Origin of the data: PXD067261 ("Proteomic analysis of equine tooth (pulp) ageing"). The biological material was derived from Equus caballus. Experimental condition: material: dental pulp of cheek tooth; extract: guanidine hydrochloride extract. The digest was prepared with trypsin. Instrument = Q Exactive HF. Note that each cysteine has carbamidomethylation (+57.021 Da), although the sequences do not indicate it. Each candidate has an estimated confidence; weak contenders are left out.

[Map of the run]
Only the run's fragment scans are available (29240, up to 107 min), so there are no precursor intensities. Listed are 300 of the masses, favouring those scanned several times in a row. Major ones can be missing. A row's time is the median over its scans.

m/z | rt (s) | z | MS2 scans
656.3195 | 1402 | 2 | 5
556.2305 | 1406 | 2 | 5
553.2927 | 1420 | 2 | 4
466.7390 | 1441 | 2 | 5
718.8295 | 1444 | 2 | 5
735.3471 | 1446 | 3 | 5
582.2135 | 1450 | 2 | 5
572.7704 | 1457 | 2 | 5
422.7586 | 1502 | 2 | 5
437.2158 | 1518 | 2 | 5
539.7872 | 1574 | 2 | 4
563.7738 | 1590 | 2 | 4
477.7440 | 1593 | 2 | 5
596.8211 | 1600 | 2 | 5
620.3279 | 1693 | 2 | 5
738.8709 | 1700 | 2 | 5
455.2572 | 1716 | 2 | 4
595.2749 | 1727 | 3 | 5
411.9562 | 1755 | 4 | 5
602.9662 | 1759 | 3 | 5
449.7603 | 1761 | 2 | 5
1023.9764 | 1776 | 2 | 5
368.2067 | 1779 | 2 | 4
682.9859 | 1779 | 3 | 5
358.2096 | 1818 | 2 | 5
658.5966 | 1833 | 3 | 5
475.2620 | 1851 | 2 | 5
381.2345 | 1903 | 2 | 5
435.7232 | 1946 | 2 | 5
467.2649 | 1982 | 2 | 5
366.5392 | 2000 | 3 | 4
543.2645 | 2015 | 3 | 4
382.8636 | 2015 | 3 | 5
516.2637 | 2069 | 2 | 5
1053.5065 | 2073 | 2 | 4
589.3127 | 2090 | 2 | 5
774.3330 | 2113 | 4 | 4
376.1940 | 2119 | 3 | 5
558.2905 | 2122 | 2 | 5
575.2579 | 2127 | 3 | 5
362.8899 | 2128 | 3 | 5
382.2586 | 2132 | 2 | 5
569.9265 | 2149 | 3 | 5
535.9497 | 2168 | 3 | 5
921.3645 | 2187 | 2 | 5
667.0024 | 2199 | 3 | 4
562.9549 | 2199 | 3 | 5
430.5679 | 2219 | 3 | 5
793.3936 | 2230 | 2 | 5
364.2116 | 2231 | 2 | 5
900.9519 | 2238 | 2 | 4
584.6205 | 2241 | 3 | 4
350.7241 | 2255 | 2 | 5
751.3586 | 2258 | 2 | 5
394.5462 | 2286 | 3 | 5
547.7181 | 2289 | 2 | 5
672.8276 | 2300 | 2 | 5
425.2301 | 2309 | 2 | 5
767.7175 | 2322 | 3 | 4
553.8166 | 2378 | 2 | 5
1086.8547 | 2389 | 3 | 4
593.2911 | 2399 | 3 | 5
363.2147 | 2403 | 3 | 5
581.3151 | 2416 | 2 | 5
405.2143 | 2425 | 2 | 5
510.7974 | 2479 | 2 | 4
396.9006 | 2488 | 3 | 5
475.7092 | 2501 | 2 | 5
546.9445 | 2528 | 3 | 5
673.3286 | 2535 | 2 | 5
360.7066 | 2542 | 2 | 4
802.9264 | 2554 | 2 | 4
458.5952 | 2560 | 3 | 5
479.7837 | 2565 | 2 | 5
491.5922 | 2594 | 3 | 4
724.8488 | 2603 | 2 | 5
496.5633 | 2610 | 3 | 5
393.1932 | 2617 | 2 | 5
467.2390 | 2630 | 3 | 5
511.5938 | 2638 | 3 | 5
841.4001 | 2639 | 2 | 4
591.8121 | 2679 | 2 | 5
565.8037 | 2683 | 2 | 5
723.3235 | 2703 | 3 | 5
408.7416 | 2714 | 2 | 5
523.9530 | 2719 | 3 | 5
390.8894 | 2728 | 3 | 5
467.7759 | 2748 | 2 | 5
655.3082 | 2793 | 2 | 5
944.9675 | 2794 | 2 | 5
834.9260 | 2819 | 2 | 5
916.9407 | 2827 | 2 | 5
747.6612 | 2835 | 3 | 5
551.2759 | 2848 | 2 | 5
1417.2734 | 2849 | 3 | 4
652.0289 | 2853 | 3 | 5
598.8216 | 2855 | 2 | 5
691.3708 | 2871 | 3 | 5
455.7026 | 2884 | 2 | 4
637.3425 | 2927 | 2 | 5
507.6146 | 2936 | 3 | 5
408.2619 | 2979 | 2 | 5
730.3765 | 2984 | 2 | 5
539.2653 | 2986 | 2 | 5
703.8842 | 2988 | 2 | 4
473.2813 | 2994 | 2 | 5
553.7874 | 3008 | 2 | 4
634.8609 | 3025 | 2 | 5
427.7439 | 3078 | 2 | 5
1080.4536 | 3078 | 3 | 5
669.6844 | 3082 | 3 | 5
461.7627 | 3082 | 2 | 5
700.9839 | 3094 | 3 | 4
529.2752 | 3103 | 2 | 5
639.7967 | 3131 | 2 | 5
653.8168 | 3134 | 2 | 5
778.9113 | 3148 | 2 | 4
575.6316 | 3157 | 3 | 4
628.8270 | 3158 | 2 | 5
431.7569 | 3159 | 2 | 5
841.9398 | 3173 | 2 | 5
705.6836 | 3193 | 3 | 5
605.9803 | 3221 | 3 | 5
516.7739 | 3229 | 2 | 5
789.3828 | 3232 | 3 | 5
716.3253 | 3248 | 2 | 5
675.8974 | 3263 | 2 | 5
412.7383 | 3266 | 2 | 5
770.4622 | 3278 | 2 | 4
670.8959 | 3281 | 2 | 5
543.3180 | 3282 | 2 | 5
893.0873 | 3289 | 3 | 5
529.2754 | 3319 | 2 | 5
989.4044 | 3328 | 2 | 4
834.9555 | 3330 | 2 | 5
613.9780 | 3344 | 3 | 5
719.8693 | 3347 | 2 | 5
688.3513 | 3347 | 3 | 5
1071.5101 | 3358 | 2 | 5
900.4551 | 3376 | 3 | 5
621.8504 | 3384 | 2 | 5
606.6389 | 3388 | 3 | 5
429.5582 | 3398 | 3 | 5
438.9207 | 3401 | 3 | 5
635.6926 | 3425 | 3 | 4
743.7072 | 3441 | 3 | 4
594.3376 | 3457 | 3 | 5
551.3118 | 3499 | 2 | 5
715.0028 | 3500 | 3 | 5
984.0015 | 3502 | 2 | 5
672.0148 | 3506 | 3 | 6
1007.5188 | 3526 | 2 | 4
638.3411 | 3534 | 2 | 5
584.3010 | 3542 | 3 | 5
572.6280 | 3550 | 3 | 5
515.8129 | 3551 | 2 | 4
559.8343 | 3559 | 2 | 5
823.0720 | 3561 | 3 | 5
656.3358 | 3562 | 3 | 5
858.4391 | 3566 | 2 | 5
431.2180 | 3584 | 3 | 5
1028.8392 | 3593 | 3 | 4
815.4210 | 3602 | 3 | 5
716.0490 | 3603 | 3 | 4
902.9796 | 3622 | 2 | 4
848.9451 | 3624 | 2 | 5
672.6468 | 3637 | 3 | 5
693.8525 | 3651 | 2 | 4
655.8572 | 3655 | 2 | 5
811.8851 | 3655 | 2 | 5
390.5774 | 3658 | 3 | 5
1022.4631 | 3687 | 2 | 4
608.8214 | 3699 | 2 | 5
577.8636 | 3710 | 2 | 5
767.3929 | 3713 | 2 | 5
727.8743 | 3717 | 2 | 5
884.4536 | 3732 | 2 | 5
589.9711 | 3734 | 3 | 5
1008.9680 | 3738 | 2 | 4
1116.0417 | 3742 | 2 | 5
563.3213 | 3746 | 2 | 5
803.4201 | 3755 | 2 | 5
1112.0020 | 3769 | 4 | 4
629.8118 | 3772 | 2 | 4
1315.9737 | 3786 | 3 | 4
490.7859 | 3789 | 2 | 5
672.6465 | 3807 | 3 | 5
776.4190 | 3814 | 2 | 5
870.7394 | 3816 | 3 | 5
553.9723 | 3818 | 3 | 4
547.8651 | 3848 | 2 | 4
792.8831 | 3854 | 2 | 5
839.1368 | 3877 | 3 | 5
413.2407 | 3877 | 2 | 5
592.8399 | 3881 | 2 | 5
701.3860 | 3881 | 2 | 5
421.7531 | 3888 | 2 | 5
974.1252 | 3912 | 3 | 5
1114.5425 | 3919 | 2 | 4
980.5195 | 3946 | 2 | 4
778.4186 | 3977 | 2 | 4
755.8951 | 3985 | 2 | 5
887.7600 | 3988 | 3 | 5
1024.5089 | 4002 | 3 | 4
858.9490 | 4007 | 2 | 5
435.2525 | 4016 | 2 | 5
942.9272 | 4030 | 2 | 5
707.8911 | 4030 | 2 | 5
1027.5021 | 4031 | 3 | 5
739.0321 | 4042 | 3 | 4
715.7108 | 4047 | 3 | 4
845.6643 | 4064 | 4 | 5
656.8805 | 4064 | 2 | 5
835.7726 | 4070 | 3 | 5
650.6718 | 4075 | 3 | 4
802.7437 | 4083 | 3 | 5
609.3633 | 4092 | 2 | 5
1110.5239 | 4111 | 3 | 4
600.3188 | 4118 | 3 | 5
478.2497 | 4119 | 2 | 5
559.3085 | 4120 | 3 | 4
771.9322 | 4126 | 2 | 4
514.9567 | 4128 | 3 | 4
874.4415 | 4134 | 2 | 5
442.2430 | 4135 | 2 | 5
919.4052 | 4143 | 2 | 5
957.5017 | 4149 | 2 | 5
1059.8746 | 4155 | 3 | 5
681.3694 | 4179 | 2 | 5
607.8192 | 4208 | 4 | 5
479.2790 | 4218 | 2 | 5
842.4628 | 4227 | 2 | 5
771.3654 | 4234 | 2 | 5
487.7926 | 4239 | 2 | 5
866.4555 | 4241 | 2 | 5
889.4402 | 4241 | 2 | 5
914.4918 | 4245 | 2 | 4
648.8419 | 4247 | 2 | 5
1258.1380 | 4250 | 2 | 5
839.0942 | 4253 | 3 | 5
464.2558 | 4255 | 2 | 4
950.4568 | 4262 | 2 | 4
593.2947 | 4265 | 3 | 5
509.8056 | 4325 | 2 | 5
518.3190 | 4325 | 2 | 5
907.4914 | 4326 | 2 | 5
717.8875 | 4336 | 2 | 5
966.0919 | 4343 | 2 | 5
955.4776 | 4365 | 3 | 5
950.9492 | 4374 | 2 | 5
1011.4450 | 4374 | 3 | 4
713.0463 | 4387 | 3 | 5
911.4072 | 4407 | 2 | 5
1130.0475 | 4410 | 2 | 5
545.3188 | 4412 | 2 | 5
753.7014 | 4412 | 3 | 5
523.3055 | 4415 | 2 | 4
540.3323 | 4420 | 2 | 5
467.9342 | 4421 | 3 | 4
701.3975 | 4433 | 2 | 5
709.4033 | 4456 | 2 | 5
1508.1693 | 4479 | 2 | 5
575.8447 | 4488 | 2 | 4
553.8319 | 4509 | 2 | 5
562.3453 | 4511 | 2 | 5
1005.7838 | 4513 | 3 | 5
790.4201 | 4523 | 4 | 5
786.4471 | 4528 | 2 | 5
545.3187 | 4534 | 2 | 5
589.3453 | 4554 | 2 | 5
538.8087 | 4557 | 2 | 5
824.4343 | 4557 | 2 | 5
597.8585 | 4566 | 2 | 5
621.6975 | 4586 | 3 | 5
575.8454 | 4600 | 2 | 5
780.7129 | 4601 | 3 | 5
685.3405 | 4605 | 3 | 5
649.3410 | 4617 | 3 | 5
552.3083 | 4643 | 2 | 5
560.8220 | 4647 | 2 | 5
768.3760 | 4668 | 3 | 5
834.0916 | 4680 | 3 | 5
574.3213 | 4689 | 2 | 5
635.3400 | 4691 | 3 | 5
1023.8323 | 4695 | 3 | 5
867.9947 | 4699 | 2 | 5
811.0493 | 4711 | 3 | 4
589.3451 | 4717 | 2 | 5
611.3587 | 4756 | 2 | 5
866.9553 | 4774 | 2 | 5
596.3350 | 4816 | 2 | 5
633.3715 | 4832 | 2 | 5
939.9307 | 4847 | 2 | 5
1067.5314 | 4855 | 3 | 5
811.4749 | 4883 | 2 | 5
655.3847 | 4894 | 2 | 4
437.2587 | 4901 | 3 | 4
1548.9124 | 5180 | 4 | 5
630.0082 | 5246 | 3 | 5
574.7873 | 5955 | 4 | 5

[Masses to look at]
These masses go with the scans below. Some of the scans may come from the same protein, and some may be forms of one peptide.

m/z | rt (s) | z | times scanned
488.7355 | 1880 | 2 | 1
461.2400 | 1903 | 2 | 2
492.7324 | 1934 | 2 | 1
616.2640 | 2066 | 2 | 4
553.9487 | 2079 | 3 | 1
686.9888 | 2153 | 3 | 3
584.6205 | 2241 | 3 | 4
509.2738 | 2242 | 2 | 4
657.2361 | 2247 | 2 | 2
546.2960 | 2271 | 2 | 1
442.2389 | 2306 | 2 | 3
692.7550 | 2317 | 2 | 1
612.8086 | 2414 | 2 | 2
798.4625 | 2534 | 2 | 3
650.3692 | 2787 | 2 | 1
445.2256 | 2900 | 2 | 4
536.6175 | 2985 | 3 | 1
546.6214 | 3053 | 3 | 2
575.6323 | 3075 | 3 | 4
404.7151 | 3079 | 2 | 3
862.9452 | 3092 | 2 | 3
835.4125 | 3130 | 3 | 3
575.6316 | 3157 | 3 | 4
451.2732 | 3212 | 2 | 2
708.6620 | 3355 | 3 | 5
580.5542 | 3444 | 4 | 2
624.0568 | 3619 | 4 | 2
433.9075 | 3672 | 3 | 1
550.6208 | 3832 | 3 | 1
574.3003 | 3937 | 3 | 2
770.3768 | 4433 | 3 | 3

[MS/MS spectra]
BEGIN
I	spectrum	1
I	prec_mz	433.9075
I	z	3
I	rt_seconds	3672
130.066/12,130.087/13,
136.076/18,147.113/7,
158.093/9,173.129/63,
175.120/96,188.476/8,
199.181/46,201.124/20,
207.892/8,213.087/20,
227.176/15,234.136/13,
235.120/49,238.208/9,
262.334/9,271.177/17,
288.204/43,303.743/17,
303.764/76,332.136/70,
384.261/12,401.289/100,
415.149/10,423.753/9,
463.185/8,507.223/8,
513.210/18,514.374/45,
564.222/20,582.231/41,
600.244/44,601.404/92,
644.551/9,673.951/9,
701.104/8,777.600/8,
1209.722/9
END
Matched peaks: {"175.120": "y1 +R", "288.204": "y2 +L", "401.289": "y3 +L", "514.374": "y4 +L", "601.404": "y5 +S", "235.120": "b2 +HP", "513.210": "b4 +DY", "600.244": "b5 +S", "158.093": "y1-NH3", "271.177": "y2-NH3", "384.261": "y3-NH3", "332.136": "b3-H2O", "582.231": "b5-H2O", "173.129": "int(SL-CO)", "199.181": "int(LL-CO)", "201.124": "int(SL)", "213.087": "int(PD)", "227.176": "int(LL)", "463.185": "int(PDYS)", "136.076": "imm. Y"}
Matches:
* HPDYSVSLLLR (99%)
Protein: Albumin (ALB, P35747)

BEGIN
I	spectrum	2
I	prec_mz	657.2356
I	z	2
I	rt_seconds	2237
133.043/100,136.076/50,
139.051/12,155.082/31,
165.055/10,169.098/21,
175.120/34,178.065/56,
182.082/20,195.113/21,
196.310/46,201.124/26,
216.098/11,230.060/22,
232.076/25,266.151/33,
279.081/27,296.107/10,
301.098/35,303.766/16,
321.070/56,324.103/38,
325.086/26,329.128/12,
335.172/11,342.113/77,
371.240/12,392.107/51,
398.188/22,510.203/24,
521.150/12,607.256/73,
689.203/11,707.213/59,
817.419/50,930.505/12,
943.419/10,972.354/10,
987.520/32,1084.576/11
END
Matched peaks: {"182.082": "y1 +Y", "342.113": "y2 +C", "510.203": "y4 +PA", "607.256": "y5 +P", "321.070": "b2 +CC", "392.107": "b3 +A", "521.150": "b4 +E", "707.213": "b6 +AD", "972.354": "b9 +PPA", "324.103": "y2-H2O", "689.203": "b6-H2O", "133.043": "a1", "169.098": "int(PA)", "195.113": "int(PP)", "232.076": "int(CA)", "266.151": "int(PPA)", "329.128": "int(PAC)", "136.076": "imm. Y"}
Matches:
* CCAEADPPACY (99%)
Protein: Albumin (ALB, P35747)

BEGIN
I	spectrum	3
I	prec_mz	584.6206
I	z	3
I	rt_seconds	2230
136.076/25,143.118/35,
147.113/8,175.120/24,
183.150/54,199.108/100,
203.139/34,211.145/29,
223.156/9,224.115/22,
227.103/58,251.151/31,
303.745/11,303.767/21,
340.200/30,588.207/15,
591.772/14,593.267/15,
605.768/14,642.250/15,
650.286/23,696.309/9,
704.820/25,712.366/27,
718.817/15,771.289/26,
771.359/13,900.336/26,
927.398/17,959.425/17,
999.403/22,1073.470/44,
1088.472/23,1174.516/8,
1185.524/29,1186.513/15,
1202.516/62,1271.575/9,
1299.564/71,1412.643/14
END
Matched peaks: {"203.139": "y2 +LA", "340.200": "y3 +H", "927.398": "y8", "771.359": "y13++", "211.145": "b2 +LP", "712.366": "b6", "1412.643": "b12", "183.150": "a2", "588.207": "int(PCSEN)"}
Matches:
* LPESERLPCSENHLA (80%)
Protein: Albumin (ALB, P35747), if the peptide is right

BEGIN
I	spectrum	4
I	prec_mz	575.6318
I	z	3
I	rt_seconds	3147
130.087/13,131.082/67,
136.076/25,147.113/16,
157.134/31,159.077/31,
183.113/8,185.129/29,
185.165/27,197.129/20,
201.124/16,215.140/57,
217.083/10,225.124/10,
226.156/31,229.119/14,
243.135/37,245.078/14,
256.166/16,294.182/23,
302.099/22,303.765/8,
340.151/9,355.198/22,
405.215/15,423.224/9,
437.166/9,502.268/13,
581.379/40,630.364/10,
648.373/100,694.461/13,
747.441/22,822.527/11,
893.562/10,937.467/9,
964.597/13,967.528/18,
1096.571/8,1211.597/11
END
Matched peaks: {"147.113": "y1 +K", "294.182": "y2 +F", "423.224": "y3 +E", "648.373": "y5 +PK", "747.441": "y6 +V", "967.528": "y8 +GY", "1096.571": "y9 +E", "1211.597": "y10 +D", "159.077": "b2 +SA", "130.087": "y1-NH3", "405.215": "y3-H2O", "630.364": "y5-H2O", "131.082": "a2", "157.134": "int(AL-CO)", "185.129": "int(AL)", "197.129": "int(VP)", "201.124": "int(LD-CO)", "215.140": "int(LE-CO)", "217.083": "int(DE-CO)", "225.124": "int(LE-H2O)", "226.156": "int(PK)", "229.119": "int(LD)", "243.135": "int(LE)", "245.078": "int(DE)", "302.099": "int(DEG)", "355.198": "int(PKE)", "502.268": "int(PKEF)", "136.076": "imm. Y"}
Matches:
* SALELDEGYVPKEFK (99%)
Protein: Albumin (ALB, P35747)

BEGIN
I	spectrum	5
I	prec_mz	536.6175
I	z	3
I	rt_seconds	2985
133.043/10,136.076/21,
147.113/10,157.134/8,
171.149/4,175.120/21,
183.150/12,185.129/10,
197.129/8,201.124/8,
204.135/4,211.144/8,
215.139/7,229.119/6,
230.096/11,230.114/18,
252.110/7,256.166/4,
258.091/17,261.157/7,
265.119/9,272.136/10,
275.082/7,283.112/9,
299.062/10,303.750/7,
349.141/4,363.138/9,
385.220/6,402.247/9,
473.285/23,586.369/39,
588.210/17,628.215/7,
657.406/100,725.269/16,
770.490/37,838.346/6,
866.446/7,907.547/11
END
Matched peaks: {"175.120": "y1 +R", "402.247": "y3 +LN", "473.285": "y4 +A", "586.369": "y5 +L", "657.406": "y6 +A", "770.490": "y7 +L", "907.547": "y8 +H", "211.144": "b2 +LP", "838.346": "b7", "272.136": "y2-NH3", "385.220": "y3-NH3", "183.150": "a2", "157.134": "int(LA-CO)", "185.129": "int(LA)", "230.096": "int(PC-CO)", "252.110": "int(NH)", "256.166": "int(ALA)", "258.091": "int(PC)", "588.210": "int(PCSEN)", "725.269": "int(PCSENH)", "133.043": "imm. C(cam)"}
Matches:
* LPCSENHLALALNR (99%)
Protein: Albumin (ALB, P35747)

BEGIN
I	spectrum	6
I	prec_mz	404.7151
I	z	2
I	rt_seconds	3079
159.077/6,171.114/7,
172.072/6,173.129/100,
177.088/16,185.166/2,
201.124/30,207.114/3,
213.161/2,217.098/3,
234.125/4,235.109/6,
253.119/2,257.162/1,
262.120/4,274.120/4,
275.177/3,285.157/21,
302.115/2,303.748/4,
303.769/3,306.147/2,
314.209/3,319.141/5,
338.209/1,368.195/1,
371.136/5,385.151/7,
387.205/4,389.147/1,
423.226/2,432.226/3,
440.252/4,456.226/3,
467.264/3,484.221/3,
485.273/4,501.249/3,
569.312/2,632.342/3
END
Matched peaks: {"177.088": "y2 +SA", "201.124": "b2 +TV", "314.209": "b3 +L", "485.273": "b5 +GN", "632.342": "b6 +F", "159.077": "y2-H2O", "306.147": "y3-H2O", "467.264": "b5-H2O", "173.129": "a2", "171.114": "int(LG)", "172.072": "int(GN)", "185.166": "int(VL-CO)", "207.114": "int(FS-CO)", "213.161": "int(VL)", "217.098": "int(FS-H2O)", "234.125": "int(NF-CO)", "235.109": "int(FS)", "262.120": "int(NF)", "285.157": "int(LGN)", "319.141": "int(GNF)", "432.226": "int(LGNF)"}
Matches:
* TVLGNFSA (90%)
Protein: Albumin (ALB, P35747)

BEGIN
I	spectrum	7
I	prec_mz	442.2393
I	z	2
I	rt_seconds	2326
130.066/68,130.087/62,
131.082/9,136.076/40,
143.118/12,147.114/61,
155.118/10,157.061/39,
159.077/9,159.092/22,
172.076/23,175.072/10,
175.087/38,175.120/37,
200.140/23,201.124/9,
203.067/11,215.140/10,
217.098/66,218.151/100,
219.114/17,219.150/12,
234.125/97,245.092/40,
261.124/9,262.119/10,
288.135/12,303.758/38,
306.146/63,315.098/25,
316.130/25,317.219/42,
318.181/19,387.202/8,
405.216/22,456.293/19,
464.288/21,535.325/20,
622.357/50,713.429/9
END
Matched peaks: {"147.114": "y1 +K", "218.151": "y2 +A", "317.219": "y3 +V", "464.288": "y4 +F", "535.325": "y5 +A", "622.357": "y6 +S", "262.119": "b2 +NF", "130.087": "y1-NH3", "200.140": "y2-H2O", "201.124": "y2-NH3", "245.092": "b2-NH3", "234.125": "a2", "131.082": "int(SA-CO)", "159.077": "int(SA)", "219.114": "int(AF)", "288.135": "int(FSA-H2O)", "306.146": "int(FSA)", "318.181": "int(AFV)", "405.216": "int(SAFV)"}
Matches:
* NFSAFVAK (99%)
Protein: Albumin (ALB, P35747)

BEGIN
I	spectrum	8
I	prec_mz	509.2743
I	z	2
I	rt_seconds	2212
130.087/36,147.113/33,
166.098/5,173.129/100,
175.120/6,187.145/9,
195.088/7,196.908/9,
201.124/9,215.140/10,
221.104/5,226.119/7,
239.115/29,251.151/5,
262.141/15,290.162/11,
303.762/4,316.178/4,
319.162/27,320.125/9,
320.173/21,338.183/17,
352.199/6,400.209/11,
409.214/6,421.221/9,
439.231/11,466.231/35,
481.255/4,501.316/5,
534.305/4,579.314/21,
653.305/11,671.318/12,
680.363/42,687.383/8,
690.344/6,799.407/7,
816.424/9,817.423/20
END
Matched peaks: {"147.113": "y1 +K", "262.141": "y2 +D", "319.162": "y3 +G", "466.231": "y4 +F", "579.314": "y5 +L", "290.162": "y5++", "680.363": "y6 +T", "817.423": "y7 +H", "409.214": "y7++", "201.124": "b2 +SL", "338.183": "b3 +H", "439.231": "b4 +T", "130.087": "y1-NH3", "799.407": "y7-H2O", "400.209": "y7-H2O++", "320.173": "b3-H2O", "421.221": "b4-H2O", "534.305": "b5-H2O", "173.129": "a2", "187.145": "int(TL-CO)", "215.140": "int(TL)", "221.104": "int(HT-H2O)", "239.115": "int(HT)", "251.151": "int(LH)", "320.125": "int(FGD)", "352.199": "int(LHT)"}
Matches:
* SLHTLFGDK (99%)
Protein: Albumin (ALB, P35747)

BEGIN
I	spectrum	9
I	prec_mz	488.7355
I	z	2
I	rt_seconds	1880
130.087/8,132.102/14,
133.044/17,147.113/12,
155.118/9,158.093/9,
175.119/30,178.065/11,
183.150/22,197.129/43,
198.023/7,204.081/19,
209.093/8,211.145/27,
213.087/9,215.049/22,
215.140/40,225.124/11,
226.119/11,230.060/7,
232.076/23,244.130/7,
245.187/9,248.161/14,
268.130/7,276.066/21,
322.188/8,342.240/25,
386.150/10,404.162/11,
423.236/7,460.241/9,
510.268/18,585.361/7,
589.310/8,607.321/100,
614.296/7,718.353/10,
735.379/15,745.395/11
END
Matched peaks: {"132.102": "y1 +L", "245.187": "y2 +L", "342.240": "y3 +P", "585.361": "y5 +DK", "745.395": "y6 +C", "232.076": "b2 +AC", "204.081": "a2", "133.044": "imm. C(cam)"}
Matches:
* ACCDKPLL (99%)
Protein: Albumin (ALB, P35747)

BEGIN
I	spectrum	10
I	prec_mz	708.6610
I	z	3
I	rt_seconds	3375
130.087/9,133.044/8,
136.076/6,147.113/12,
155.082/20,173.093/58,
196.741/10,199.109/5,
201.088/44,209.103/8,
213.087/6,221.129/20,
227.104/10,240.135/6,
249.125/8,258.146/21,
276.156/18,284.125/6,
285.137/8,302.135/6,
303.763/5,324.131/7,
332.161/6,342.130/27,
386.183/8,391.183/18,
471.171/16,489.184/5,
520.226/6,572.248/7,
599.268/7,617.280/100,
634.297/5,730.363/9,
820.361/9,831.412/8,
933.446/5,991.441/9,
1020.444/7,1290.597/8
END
Matched peaks: {"147.113": "y1 +K", "276.156": "y2 +E", "391.183": "y3 +D", "520.226": "y4 +E", "617.280": "y5 +P", "730.363": "y6 +L", "831.412": "y7 +T", "991.441": "y8 +C", "1290.597": "y11 +ADI", "201.088": "b2 +AE", "302.135": "b3 +T", "1020.444": "b9", "130.087": "y1-NH3", "258.146": "y2-H2O", "599.268": "y5-H2O", "284.125": "b3-H2O", "173.093": "a2", "199.109": "int(PE-CO)", "209.103": "int(HA)", "221.129": "int(TF-CO)", "227.104": "int(PE)", "249.125": "int(TF)", "285.137": "int(FH)", "324.131": "int(HAD)", "342.130": "int(PED)", "386.183": "int(TFH)", "471.171": "int(PEDE)", "133.044": "imm. C(cam)"}
Matches:
* AETFTFHADICTLPEDEK (99%)
Protein: Albumin (ALB, P35747)

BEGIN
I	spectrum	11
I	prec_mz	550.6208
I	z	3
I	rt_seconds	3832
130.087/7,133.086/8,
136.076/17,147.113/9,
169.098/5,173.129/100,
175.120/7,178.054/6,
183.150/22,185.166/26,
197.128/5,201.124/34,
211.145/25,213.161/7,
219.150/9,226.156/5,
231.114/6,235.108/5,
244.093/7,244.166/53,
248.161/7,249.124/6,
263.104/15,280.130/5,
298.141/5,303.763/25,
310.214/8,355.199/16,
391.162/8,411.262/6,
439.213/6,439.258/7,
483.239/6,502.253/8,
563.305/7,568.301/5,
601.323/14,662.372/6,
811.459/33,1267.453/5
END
Matched peaks: {"147.113": "y1 +K", "244.166": "y2 +P", "502.253": "y4 +EE", "601.323": "y5 +V", "811.459": "y7 +PL", "201.124": "b2 +TV", "130.087": "y1-NH3", "226.156": "y2-H2O", "355.199": "y3-H2O", "173.129": "a2", "183.150": "int(PL-CO)", "185.166": "int(LV-CO)", "211.145": "int(PL)", "213.161": "int(LV)", "231.114": "int(FT-H2O)", "235.108": "int(FD-CO)", "244.093": "int(DQ)", "249.124": "int(FT)", "263.104": "int(FD)", "310.214": "int(PLV)", "391.162": "int(FDQ)", "411.262": "int(TPLV)", "439.258": "int(PLVE)", "568.301": "int(PLVEE)"}
Matches:
* TVFDQFTPLVEEPK (90%)
Protein: Albumin (ALB, P35747)

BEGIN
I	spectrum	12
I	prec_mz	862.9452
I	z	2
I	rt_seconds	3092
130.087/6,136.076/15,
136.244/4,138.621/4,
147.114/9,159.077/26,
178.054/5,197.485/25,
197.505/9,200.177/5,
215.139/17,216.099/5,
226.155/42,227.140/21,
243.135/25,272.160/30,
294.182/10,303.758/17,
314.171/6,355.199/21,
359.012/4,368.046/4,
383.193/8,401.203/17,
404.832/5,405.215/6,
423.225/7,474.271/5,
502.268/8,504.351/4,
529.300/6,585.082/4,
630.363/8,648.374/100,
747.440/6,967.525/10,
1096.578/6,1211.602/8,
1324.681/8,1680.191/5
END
Same neutral mass as scan 4, at another charge. The peaks in common include that scan's y1, y2, y3, y5, y6, y8, y9 and y10.
Matched peaks: {"147.114": "y1 +K", "294.182": "y2 +F", "423.225": "y3 +E", "648.374": "y5 +PK", "747.440": "y6 +V", "967.525": "y8 +GY", "1096.578": "y9 +E", "1211.602": "y10 +D", "1324.681": "y11 +L", "159.077": "b2 +SA", "272.160": "b3 +L", "401.203": "b4 +E", "130.087": "y1-NH3", "405.215": "y3-H2O", "630.363": "y5-H2O", "383.193": "b4-H2O", "215.139": "int(LE-CO)", "226.155": "int(PK)", "243.135": "int(LE)", "314.171": "int(ALE)", "355.199": "int(PKE)", "502.268": "int(PKEF)", "136.076": "imm. Y"}
Matches:
* SALELDEGYVPKEFK (99%)
Protein: Albumin (ALB, P35747)

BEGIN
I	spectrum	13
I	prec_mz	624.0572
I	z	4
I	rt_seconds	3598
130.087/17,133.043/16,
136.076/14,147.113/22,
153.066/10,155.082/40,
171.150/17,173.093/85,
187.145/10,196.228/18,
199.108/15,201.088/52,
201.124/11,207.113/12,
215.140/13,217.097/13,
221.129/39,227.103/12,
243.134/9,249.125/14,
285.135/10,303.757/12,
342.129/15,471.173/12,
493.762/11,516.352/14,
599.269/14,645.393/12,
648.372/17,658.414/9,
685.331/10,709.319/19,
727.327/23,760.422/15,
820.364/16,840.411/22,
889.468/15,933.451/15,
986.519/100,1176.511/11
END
Compared with scan 10, this peptide measures about 369.24 Da heavier. Shared peaks include that scan's b2 and y1. Moved by the same mass: that scan's y2 to 645.393 (y5 here), y3 to 760.422 (y6 here), y4 to 889.468 (y7 here), y5 to 986.519 (y8 here).
Matched peaks: {"147.113": "y1 +K", "516.352": "y4 +KQI", "645.393": "y5 +E", "760.422": "y6 +D", "889.468": "y7 +E", "986.519": "y8 +P", "493.762": "y8++", "201.088": "b2 +AE", "130.087": "y1-NH3", "173.093": "a2", "187.145": "int(TL-CO)", "199.108": "int(PE-CO)", "215.140": "int(TL)", "221.129": "int(TF-CO)", "227.103": "int(PE)", "249.125": "int(TF)", "285.135": "int(FH)", "342.129": "int(PED)", "471.173": "int(PEDE)", "599.269": "int(PEDEK)", "727.327": "int(PEDEKQ)", "133.043": "imm. C(cam)"}
Matches:
* AETFTFHADICTLPEDEKQIK (90%)
Protein: Albumin (ALB, P35747)

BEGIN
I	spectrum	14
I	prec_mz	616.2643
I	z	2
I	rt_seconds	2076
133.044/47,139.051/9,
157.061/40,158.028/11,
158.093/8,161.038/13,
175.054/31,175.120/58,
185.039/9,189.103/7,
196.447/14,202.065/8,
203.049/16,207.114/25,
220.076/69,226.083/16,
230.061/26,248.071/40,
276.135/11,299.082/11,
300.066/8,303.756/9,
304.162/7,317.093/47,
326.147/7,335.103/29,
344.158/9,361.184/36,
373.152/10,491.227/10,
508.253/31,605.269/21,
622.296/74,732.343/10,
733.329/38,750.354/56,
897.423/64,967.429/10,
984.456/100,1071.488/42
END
Matched peaks: {"175.120": "y1 +R", "304.162": "y2 +E", "361.184": "y3 +G", "508.253": "y4 +F", "622.296": "y5 +N", "750.354": "y6 +Q", "897.423": "y7 +F", "984.456": "y8 +S", "1071.488": "y9 +S", "248.071": "b2 +CS", "335.103": "b3 +S", "158.093": "y1-NH3", "344.158": "y3-NH3", "491.227": "y4-NH3", "605.269": "y5-NH3", "732.343": "y6-H2O", "733.329": "y6-NH3", "967.429": "y8-NH3", "230.061": "b2-H2O", "317.093": "b3-H2O", "133.044": "a1", "220.076": "a2", "276.135": "int(FQ)"}
Matches:
* CSSFQNFGER (99%)
Protein: Albumin (ALB, P35747)

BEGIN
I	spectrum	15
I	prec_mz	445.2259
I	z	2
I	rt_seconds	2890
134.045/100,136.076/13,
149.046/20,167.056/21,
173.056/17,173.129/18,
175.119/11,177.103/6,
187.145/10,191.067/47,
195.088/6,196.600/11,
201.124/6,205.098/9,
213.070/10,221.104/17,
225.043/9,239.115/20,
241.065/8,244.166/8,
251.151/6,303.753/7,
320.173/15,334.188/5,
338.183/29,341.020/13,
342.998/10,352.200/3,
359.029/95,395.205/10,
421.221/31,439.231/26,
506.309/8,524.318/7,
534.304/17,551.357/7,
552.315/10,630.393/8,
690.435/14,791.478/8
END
Against scan 8, the neutral mass is about 128.10 Da lighter. Shared peaks include scan 8's b2, b3 and b4. Moved by the same mass: scan 8's y2 to 134.045 (y1 here), y3 to 191.067 (y2 here).
Matched peaks: {"134.045": "y1 +D", "191.067": "y2 +G", "201.124": "b2 +SL", "338.183": "b3 +H", "439.231": "b4 +T", "552.315": "b5 +L", "173.056": "y2-H2O", "320.173": "b3-H2O", "421.221": "b4-H2O", "534.304": "b5-H2O", "173.129": "a2", "524.318": "a5", "177.103": "int(FG-CO)", "205.098": "int(FG)", "221.104": "int(HT-H2O)", "239.115": "int(HT)", "251.151": "int(LH)", "334.188": "int(LHT-H2O)", "352.200": "int(LHT)"}
Matches:
* SLHTLFGD (99%)
Protein: Albumin (ALB, P35747)

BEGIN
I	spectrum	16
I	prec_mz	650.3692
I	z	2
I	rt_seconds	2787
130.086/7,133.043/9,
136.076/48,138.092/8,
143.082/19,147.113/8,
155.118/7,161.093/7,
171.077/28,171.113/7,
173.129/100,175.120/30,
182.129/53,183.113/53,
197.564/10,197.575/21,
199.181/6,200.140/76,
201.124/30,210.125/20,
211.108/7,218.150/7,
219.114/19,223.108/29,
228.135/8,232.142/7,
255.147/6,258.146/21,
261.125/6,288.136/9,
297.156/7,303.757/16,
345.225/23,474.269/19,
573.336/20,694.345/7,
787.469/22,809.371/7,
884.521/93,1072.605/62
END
Matched peaks: {"175.120": "y1 +R", "232.142": "y2 +G", "345.225": "y3 +I", "474.269": "y4 +E", "573.336": "y5 +V", "787.469": "y7 +TL", "884.521": "y8 +P", "1072.605": "y10 +ST", "228.135": "b2 +QV", "210.125": "b2-H2O", "211.108": "b2-NH3", "297.156": "b3-H2O", "200.140": "a2", "171.113": "int(IG)"}
Matches:
* QVSTPTLVEIGR (99%)
Protein: Albumin (ALB, P35747)

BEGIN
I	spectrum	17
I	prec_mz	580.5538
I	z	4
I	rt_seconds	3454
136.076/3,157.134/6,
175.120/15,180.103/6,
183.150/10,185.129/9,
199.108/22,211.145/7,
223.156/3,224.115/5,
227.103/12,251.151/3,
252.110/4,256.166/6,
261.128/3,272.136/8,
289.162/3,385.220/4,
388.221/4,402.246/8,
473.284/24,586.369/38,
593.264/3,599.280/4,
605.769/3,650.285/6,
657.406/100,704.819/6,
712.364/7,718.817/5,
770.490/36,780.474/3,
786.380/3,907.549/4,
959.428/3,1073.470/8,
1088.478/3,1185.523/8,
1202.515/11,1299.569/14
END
Against scan 5, the neutral mass is about 711.36 Da heavier. Recurring here: scan 5's b2, y1, y3, y4, y5, y6, y7 and y8.
Matched peaks: {"175.120": "y1 +R", "289.162": "y2 +N", "402.246": "y3 +L", "473.284": "y4 +A", "586.369": "y5 +L", "657.406": "y6 +A", "770.490": "y7 +L", "907.549": "y8 +H", "211.145": "b2 +LP", "712.364": "b6", "272.136": "y2-NH3", "385.220": "y3-NH3", "183.150": "a2", "157.134": "int(LA-CO)", "185.129": "int(LA)", "199.108": "int(PE-CO)", "223.156": "int(HL-CO)", "224.115": "int(NH-CO)", "227.103": "int(PE)", "251.151": "int(HL)", "252.110": "int(NH)", "256.166": "int(ALA)", "599.280": "int(PESER)"}
Matches:
* LPESERLPCSENHLALALNR (99%)
Protein: Albumin (ALB, P35747)

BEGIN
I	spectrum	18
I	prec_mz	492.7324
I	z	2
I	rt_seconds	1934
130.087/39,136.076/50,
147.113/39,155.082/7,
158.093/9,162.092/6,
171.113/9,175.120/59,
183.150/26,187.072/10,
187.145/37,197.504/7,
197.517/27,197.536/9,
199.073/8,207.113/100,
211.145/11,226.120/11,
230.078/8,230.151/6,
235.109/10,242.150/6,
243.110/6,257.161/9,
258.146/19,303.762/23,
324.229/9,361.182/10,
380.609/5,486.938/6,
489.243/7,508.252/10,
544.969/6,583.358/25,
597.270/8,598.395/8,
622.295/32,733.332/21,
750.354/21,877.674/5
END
Compared with scan 14, the neutral mass is about 247.06 Da lighter. Recurring here: that scan's y1, y3, y4, y5 and y6.
Matched peaks: {"175.120": "y1 +R", "361.182": "y3 +GE", "508.252": "y4 +F", "622.295": "y5 +N", "750.354": "y6 +Q", "235.109": "b2 +SF", "158.093": "y1-NH3", "733.332": "y6-NH3", "207.113": "a2"}
Matches:
* SFQNFGER (99%)
Protein: Albumin (ALB, P35747)

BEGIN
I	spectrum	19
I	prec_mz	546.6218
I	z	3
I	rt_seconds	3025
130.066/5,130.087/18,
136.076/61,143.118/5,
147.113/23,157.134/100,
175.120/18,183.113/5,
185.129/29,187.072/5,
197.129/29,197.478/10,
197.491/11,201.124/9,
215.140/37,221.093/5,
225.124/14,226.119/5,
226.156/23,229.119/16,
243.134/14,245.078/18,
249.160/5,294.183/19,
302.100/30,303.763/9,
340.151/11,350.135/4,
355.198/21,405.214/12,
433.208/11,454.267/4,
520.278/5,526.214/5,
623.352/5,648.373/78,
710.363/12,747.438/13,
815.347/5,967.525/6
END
Against scan 4, this peptide measures about 87.03 Da lighter. Shared peaks include scan 4's y1, y2, y5, y6 and y8.
Matched peaks: {"147.113": "y1 +K", "294.183": "y2 +F", "648.373": "y5 +PKE", "747.438": "y6 +V", "967.525": "y8 +GY", "185.129": "b2 +AL", "130.087": "y1-NH3", "405.214": "y3-H2O", "157.134": "a2", "187.072": "int(EG)", "197.129": "int(VP)", "201.124": "int(LD-CO)", "215.140": "int(LE-CO)", "221.093": "int(GY)", "225.124": "int(LE-H2O)", "226.156": "int(PK)", "229.119": "int(LD)", "243.134": "int(LE)", "245.078": "int(DE)", "302.100": "int(DEG)", "350.135": "int(EGY)", "355.198": "int(PKE)", "454.267": "int(VPKE)", "136.076": "imm. Y"}
Matches:
* ALELDEGYVPKEFK (90%)
Protein: Albumin (ALB, P35747)

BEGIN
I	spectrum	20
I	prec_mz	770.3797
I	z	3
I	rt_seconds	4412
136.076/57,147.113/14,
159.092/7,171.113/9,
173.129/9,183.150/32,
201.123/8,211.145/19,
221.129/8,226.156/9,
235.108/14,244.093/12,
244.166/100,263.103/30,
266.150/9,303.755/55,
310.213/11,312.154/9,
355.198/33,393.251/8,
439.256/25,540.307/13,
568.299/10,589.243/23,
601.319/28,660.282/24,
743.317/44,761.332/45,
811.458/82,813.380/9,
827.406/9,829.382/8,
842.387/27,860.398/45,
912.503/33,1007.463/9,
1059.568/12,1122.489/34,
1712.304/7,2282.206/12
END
Against scan 11, the neutral mass is about 659.28 Da heavier. Shared peaks include that scan's y1, y2, y5 and y7. Shifted by that mass: scan 11's b2 to 860.398 (b8 here).
Matched peaks: {"147.113": "y1 +K", "244.166": "y2 +P", "601.319": "y5 +VEE", "811.458": "y7 +PL", "912.503": "y8 +T", "1059.568": "y9 +F", "266.150": "b3 +PPA", "589.243": "b5 +CY", "660.282": "b6 +A", "761.332": "b7 +T", "860.398": "b8 +V", "1007.463": "b9 +F", "1122.489": "b10 +D", "226.156": "y2-H2O", "355.198": "y3-H2O", "743.317": "b7-H2O", "842.387": "b8-H2O", "173.129": "int(TV-CO)", "183.150": "int(PL-CO)", "201.123": "int(TV)", "211.145": "int(PL)", "235.108": "int(YA)", "244.093": "int(DQ)", "263.103": "int(FD)", "310.213": "int(PLV)", "439.256": "int(PLVE)", "568.299": "int(PLVEE)", "136.076": "imm. Y"}
Matches:
* PPACYATVFDQFTPLVEEPK (99%)
Protein: a variant or close relative of Albumin (ALB, P35747)

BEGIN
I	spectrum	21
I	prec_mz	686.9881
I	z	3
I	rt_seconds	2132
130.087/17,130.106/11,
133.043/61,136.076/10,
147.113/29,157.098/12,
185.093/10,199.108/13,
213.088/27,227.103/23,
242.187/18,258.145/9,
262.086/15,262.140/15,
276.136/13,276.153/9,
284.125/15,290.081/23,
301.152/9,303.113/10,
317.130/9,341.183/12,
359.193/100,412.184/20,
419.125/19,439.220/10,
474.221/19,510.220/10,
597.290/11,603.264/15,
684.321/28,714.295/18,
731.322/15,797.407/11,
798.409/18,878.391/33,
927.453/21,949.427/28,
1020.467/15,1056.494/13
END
Matched peaks: {"147.113": "y1 +K", "262.140": "y2 +D", "359.193": "y3 +P", "474.221": "y4 +D", "603.264": "y5 +E", "731.322": "y6 +Q", "878.391": "y7 +F", "949.427": "y8 +A", "1020.467": "y9 +A", "242.187": "b2 +LK", "130.087": "y1-NH3", "341.183": "y3-H2O", "714.295": "y6-NH3", "185.093": "int(PD-CO)", "199.108": "int(PE-CO)", "213.088": "int(PD)", "227.103": "int(PE)", "276.136": "int(FQ)", "284.125": "int(PDA)", "303.113": "int(CAA)", "412.184": "int(PDAQ)", "510.220": "int(PEPDA)", "133.043": "imm. C(cam)"}
Matches:
* LKPEPDAQCAAFQEDPDK (99%)
Protein: Albumin (ALB, P35747)

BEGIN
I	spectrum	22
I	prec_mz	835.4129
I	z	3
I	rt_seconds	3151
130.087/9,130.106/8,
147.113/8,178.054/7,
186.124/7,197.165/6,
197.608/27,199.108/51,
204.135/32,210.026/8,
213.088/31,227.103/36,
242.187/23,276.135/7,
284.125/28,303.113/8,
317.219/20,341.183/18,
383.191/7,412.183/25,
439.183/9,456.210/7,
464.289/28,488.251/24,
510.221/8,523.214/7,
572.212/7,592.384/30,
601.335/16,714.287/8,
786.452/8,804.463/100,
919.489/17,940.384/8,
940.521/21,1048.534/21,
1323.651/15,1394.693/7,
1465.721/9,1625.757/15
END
Compared with scan 21, this peptide measures about 445.27 Da heavier. The peaks in common include that scan's b2 and y1. Shifted by that mass: that scan's y3 to 804.463 (y7 here), y4 to 919.489 (y8 here), y5 to 1048.534 (y9 here), y7 to 1323.651 (y11 here), y8 to 1394.693 (y12 here).
Matched peaks: {"147.113": "y1 +K", "204.135": "y2 +G", "317.219": "y3 +L", "464.289": "y4 +F", "592.384": "y5 +K", "804.463": "y7 +PD", "919.489": "y8 +D", "1048.534": "y9 +E", "1323.651": "y11 +FQ", "1394.693": "y12 +A", "1625.757": "y14 +CA", "242.187": "b2 +LK", "130.087": "y1-NH3", "186.124": "y2-H2O", "786.452": "y7-H2O", "199.108": "int(PE-CO)", "213.088": "int(PD)", "227.103": "int(PE)", "276.135": "int(FQ)", "284.125": "int(PDA)", "303.113": "int(CAA)", "341.183": "int(PDK)", "412.183": "int(PDAQ)", "439.183": "int(PEPD)", "456.210": "int(DPDK)", "488.251": "int(PDKF)", "510.221": "int(PEPDA)", "572.212": "int(PDAQC)", "601.335": "int(PDKFL)"}
Matches:
* LKPEPDAQCAAFQEDPDKFLGK (99%)
Protein: Albumin (ALB, P35747)

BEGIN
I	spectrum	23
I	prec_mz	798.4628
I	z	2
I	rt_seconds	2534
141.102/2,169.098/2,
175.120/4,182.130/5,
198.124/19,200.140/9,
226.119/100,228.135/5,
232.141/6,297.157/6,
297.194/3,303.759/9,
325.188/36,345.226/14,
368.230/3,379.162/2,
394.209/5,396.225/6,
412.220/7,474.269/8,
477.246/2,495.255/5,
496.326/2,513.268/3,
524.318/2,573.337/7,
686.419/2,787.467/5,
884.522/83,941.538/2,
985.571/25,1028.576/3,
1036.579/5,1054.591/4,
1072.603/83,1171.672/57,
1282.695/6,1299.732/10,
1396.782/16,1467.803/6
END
Compared with scan 16, this peptide measures about 296.19 Da heavier. Shared peaks include that scan's y1, y2, y3, y4, y5, y7, y8 and y10. Moved by the same mass: that scan's b2 to 524.318 (b5 here).
Matched peaks: {"175.120": "y1 +R", "232.141": "y2 +G", "345.226": "y3 +I", "474.269": "y4 +E", "573.337": "y5 +V", "686.419": "y6 +L", "787.467": "y7 +T", "884.522": "y8 +P", "985.571": "y9 +T", "1072.603": "y10 +S", "1171.672": "y11 +V", "1299.732": "y12 +Q", "1396.782": "y13 +P", "200.140": "b2 +KA", "297.194": "b3 +P", "524.318": "b5 +QV", "1054.591": "y10-H2O", "1282.695": "y12-NH3", "182.130": "b2-H2O", "396.225": "b8-H2O++", "496.326": "a5", "141.102": "int(AP-CO)", "169.098": "int(AP)", "198.124": "int(PQ-CO)", "226.119": "int(PQ)", "228.135": "int(QV)", "297.157": "int(APQ)", "325.188": "int(PQV)", "412.220": "int(PQVS)", "513.268": "int(PQVST)"}
Matches:
* KAPQVSTPTLVEIGR (99%)
Protein: Albumin (ALB, P35747)

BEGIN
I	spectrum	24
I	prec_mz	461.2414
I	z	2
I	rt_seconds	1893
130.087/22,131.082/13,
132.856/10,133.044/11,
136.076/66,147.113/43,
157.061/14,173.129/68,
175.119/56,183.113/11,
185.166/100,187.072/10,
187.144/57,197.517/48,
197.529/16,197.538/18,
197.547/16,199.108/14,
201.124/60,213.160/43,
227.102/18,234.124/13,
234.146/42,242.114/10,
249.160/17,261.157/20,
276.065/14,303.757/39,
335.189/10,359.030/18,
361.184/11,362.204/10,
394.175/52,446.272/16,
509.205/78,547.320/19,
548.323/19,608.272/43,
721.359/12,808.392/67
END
Matched peaks: {"147.113": "y1 +K", "234.146": "y2 +S", "394.175": "y3 +C", "509.205": "y4 +D", "608.272": "y5 +V", "721.359": "y6 +L", "361.184": "y6++", "808.392": "y7 +S", "201.124": "b2 +IS", "130.087": "y1-NH3", "183.113": "b2-H2O", "173.129": "a2", "185.166": "int(LV-CO)", "213.160": "int(LV)", "276.065": "int(DC)", "133.044": "imm. C(cam)"}
Matches:
* ISLVDCSK (99%)
Protein: Cystathionine gamma-lyase (CTH, A0A9L0R180)

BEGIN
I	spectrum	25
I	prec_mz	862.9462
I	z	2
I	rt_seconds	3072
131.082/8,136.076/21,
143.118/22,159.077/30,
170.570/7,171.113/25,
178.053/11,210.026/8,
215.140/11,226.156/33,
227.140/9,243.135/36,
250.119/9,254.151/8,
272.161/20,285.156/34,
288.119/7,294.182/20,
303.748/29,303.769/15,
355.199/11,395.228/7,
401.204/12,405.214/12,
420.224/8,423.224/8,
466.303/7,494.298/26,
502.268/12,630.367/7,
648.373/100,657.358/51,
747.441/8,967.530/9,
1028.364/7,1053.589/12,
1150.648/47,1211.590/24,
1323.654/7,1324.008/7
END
Same precursor as scan 12 and at about the same time. Shared peaks include scan 12's b3, b4, y2, y3, y5, y6, y8 and y10.
Matched peaks: {"294.182": "y2 +FK", "423.224": "y3 +E", "648.373": "y5 +PK", "747.441": "y6 +V", "967.530": "y8 +GY", "1211.590": "y10 +DE", "159.077": "b2 +SA", "272.161": "b3 +L", "401.204": "b4 +E", "405.214": "y3-H2O", "630.367": "y5-H2O", "254.151": "b3-H2O", "131.082": "a2", "355.199": "int(PKE)", "502.268": "int(PKEF)", "136.076": "imm. Y"}
Matches:
* SALELDEGYVPKEFK (99%)
Protein: Albumin (ALB, P35747)

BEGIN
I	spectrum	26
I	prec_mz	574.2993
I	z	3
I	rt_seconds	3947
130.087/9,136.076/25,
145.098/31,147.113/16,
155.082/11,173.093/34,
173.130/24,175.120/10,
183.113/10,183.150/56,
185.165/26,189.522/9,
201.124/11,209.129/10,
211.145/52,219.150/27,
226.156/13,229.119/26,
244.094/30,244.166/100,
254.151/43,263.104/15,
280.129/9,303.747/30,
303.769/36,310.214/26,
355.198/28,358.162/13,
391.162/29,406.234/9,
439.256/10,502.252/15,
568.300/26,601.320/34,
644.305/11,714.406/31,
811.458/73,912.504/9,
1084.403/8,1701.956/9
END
Against scan 11, the neutral mass is about 71.04 Da heavier. Shared peaks include that scan's y1, y2, y4, y5 and y7.
Matched peaks: {"147.113": "y1 +K", "244.166": "y2 +P", "502.252": "y4 +EE", "601.320": "y5 +V", "714.406": "y6 +L", "811.458": "y7 +P", "406.234": "y7++", "912.504": "y8 +T", "173.093": "b2 +AT", "130.087": "y1-NH3", "226.156": "y2-H2O", "355.198": "y3-H2O", "155.082": "b2-H2O", "254.151": "b3-H2O", "644.305": "b6-H2O", "145.098": "a2", "568.300": "p-H2O+++", "173.130": "int(TV-CO)", "183.113": "int(TV-H2O)", "183.150": "int(PL-CO)", "201.124": "int(TV)", "211.145": "int(PL)", "229.119": "int(VE)", "244.094": "int(DQ)", "263.104": "int(FD)", "310.214": "int(PLV)", "358.162": "int(VEE)", "391.162": "int(FDQ)", "439.256": "int(PLVE)"}
Matches:
* ATVFDQFTPLVEEPK (99%)
Protein: a variant or close relative of Albumin (ALB, P35747)

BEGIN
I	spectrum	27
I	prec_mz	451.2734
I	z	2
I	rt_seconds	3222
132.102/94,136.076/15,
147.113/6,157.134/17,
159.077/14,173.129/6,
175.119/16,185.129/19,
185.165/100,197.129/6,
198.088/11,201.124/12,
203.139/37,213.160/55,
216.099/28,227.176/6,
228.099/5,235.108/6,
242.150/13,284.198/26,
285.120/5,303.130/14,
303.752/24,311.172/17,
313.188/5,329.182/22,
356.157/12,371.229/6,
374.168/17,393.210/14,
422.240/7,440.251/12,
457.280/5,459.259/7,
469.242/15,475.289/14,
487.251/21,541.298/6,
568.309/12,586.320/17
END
Matched peaks: {"132.102": "y1 +L", "203.139": "y2 +A", "213.160": "b2 +LV", "284.198": "b3 +A", "371.229": "b4 +S", "586.320": "b6 +SQ", "185.129": "y2-H2O", "440.251": "b5-H2O", "568.309": "b6-H2O", "185.165": "a2", "159.077": "int(AS)", "198.088": "int(SQ-H2O)", "216.099": "int(SQ)", "242.150": "int(QL)", "285.120": "int(SSQ-H2O)", "303.130": "int(SSQ)", "311.172": "int(SQL-H2O)", "313.188": "int(QLA)", "329.182": "int(SQL)", "374.168": "int(ASSQ)"}
Matches:
* LVASSQLAL (99%)
Protein: Albumin (ALB, P35747)

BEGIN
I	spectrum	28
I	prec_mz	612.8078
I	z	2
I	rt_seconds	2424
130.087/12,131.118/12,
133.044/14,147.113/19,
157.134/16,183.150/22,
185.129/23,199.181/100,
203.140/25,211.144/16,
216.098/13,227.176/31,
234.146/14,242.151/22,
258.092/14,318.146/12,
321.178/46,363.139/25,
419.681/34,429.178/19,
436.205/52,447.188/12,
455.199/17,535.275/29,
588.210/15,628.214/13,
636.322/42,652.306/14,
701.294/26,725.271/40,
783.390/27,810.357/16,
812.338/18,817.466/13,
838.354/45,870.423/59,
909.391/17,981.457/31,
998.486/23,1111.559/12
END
Matched peaks: {"203.140": "y2 +LA", "211.144": "b2 +LP", "701.294": "b6", "838.354": "b7 +H", "419.681": "b7++", "185.129": "y2-H2O", "183.150": "a2", "810.357": "a7", "133.044": "imm. C(cam)"}
Matches:
* LPCSENHLALA (45%)
Protein: Albumin (ALB, P35747), if the peptide is right

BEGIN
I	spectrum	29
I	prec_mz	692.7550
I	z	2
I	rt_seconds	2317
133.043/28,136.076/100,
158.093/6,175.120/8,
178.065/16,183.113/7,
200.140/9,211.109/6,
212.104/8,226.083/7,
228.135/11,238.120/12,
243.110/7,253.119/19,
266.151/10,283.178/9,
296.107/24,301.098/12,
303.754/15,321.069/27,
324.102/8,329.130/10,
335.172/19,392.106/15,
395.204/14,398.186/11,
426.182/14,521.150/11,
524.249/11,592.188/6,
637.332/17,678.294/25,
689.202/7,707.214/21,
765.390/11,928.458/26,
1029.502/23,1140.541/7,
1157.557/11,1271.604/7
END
Relative to scan 2, the neutral mass is about 71.04 Da heavier. The peaks in common include that scan's b2, b3, b4 and b6. Shifted by that mass: scan 2's y1 to 253.119 (y2 here), y5 to 678.294 (y6 here).
Matched peaks: {"253.119": "y2 +YA", "678.294": "y6", "321.069": "b2 +CC", "392.106": "b3 +A", "521.150": "b4 +E", "592.188": "b5 +A", "707.214": "b6 +D", "689.202": "b6-H2O", "133.043": "a1", "266.151": "int(PPA)", "296.107": "int(CY-CO)", "324.102": "int(CY)", "329.130": "int(PAC)", "426.182": "int(PPAC)", "136.076": "imm. Y"}
Matches:
* CCAEADPPACYA (99%)
Protein: a variant or close relative of Albumin (ALB, P35747)

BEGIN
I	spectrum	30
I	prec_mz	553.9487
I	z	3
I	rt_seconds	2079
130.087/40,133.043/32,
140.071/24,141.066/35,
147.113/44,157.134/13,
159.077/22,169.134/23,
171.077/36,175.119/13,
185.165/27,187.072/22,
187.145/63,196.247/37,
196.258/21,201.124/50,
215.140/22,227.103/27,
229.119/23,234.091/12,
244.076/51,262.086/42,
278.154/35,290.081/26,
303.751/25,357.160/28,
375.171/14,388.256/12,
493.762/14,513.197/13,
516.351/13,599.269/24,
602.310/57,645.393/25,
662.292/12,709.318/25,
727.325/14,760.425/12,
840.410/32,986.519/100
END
Against scan 13, this peptide measures about 833.38 Da lighter. Recurring here: that scan's y1, y4, y5, y6, y8 and y8++.
Matched peaks: {"147.113": "y1 +K", "388.256": "y3 +QI", "516.351": "y4 +K", "645.393": "y5 +E", "760.425": "y6 +D", "986.519": "y8 +PE", "493.762": "y8++", "187.072": "b2 +AD", "130.087": "y1-NH3", "159.077": "a2", "357.160": "int(ICT-H2O)", "375.171": "int(ICT)", "599.269": "int(PEDEK)", "727.325": "int(PEDEKQ)", "133.043": "imm. C(cam)"}
Matches:
* ADICTLPEDEKQIK (99%)
Protein: Albumin (ALB, P35747)

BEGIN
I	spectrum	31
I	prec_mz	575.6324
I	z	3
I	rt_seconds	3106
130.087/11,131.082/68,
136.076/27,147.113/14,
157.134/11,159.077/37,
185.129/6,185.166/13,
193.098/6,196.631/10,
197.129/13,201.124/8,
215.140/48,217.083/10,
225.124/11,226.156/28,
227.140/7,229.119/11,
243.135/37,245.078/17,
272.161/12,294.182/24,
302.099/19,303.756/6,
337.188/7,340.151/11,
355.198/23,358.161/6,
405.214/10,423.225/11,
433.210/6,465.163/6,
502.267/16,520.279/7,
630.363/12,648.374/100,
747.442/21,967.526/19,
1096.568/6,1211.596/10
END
The same neutral mass as scan 12, at another charge and at about the same time. Recurring here: that scan's y1, y2, y3, y5, y6, y8, y9 and y10.
Matched peaks: {"147.113": "y1 +K", "294.182": "y2 +F", "423.225": "y3 +E", "648.374": "y5 +PK", "747.442": "y6 +V", "967.526": "y8 +GY", "1096.568": "y9 +E", "1211.596": "y10 +D", "159.077": "b2 +SA", "272.161": "b3 +L", "130.087": "y1-NH3", "405.214": "y3-H2O", "630.363": "y5-H2O", "131.082": "a2", "157.134": "int(AL-CO)", "185.129": "int(AL)", "197.129": "int(VP)", "201.124": "int(LD-CO)", "215.140": "int(LE-CO)", "217.083": "int(DE-CO)", "225.124": "int(LE-H2O)", "226.156": "int(PK)", "229.119": "int(LD)", "243.135": "int(LE)", "245.078": "int(DE)", "302.099": "int(DEG)", "337.188": "int(PKE-H2O)", "340.151": "int(ELD-H2O)", "355.198": "int(PKE)", "358.161": "int(ELD)", "465.163": "int(DEGY)", "502.267": "int(PKEF)", "136.076": "imm. Y"}
Matches:
* SALELDEGYVPKEFK (99%)
Protein: Albumin (ALB, P35747)

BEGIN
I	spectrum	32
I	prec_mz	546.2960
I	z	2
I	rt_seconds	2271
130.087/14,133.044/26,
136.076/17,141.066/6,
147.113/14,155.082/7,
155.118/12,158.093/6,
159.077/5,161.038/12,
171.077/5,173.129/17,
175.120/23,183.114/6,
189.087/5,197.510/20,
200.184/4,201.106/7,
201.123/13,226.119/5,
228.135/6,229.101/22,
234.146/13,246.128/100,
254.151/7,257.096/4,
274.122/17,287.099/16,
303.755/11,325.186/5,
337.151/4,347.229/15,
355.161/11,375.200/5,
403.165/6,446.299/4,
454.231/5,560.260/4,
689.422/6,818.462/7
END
Matched peaks: {"147.113": "y1 +K", "234.146": "y2 +S", "347.229": "y3 +L", "446.299": "y4 +V", "689.422": "y7 +AAT", "818.462": "y8 +E", "274.122": "b2 +CL", "403.165": "b3 +E", "130.087": "y1-NH3", "133.044": "a1", "246.128": "a2", "173.129": "int(TV-CO)", "183.114": "int(TV-H2O)", "201.123": "int(TV)"}
Matches:
* CLEAATVLSK (99%)
Protein: Pyruvate dehydrogenase E1 component subunit beta (PDHB, A0A9L0THY9)

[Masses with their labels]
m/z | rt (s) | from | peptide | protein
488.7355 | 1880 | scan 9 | ACCDKPLL | ALB
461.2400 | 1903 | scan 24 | ISLVDCSK | CTH
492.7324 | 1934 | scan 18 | SFQNFGER | ALB
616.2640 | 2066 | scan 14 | CSSFQNFGER | ALB
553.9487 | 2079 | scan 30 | ADICTLPEDEKQIK | ALB
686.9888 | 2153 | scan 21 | LKPEPDAQCAAFQEDPDK | ALB
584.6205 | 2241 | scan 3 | LPESERLPCSENHLA (uncertain) | ALB, if the peptide is right
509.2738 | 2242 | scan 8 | SLHTLFGDK | ALB
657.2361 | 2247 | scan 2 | CCAEADPPACY | ALB
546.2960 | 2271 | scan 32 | CLEAATVLSK | PDHB
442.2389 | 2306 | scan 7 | NFSAFVAK | ALB
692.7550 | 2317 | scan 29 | CCAEADPPACYA | a variant or close relative of ALB
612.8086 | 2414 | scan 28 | LPCSENHLALA (only a guess) | ALB, if the peptide is right
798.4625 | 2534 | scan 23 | KAPQVSTPTLVEIGR | ALB
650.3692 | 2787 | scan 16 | QVSTPTLVEIGR | ALB
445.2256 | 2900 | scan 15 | SLHTLFGD | ALB
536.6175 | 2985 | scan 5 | LPCSENHLALALNR | ALB
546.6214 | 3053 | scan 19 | ALELDEGYVPKEFK | ALB
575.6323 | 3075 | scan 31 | SALELDEGYVPKEFK | ALB
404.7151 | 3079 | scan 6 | TVLGNFSA | ALB
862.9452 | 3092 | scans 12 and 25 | SALELDEGYVPKEFK | ALB
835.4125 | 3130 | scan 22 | LKPEPDAQCAAFQEDPDKFLGK | ALB
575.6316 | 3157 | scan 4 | SALELDEGYVPKEFK | ALB
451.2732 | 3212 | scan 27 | LVASSQLAL | ALB
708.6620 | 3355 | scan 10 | AETFTFHADICTLPEDEK | ALB
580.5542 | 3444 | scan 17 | LPESERLPCSENHLALALNR | ALB
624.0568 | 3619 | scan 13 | AETFTFHADICTLPEDEKQIK | ALB
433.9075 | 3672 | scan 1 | HPDYSVSLLLR | ALB
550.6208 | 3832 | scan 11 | TVFDQFTPLVEEPK | ALB
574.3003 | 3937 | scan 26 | ATVFDQFTPLVEEPK | a variant or close relative of ALB
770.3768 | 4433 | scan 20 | PPACYATVFDQFTPLVEEPK | a variant or close relative of ALB

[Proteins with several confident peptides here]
- Scans 1, 2, 4, 5, 6, 7, 8, 9, 10, 11, 12, 13, 14, 15, 16, 17, 18, 19, 20, 21, 22, 23, 25, 26, 27, 29, 30 and 31: 25 peptides of Albumin (ALB, P35747) or of its close relatives. Scans 3 and 28 may belong here too.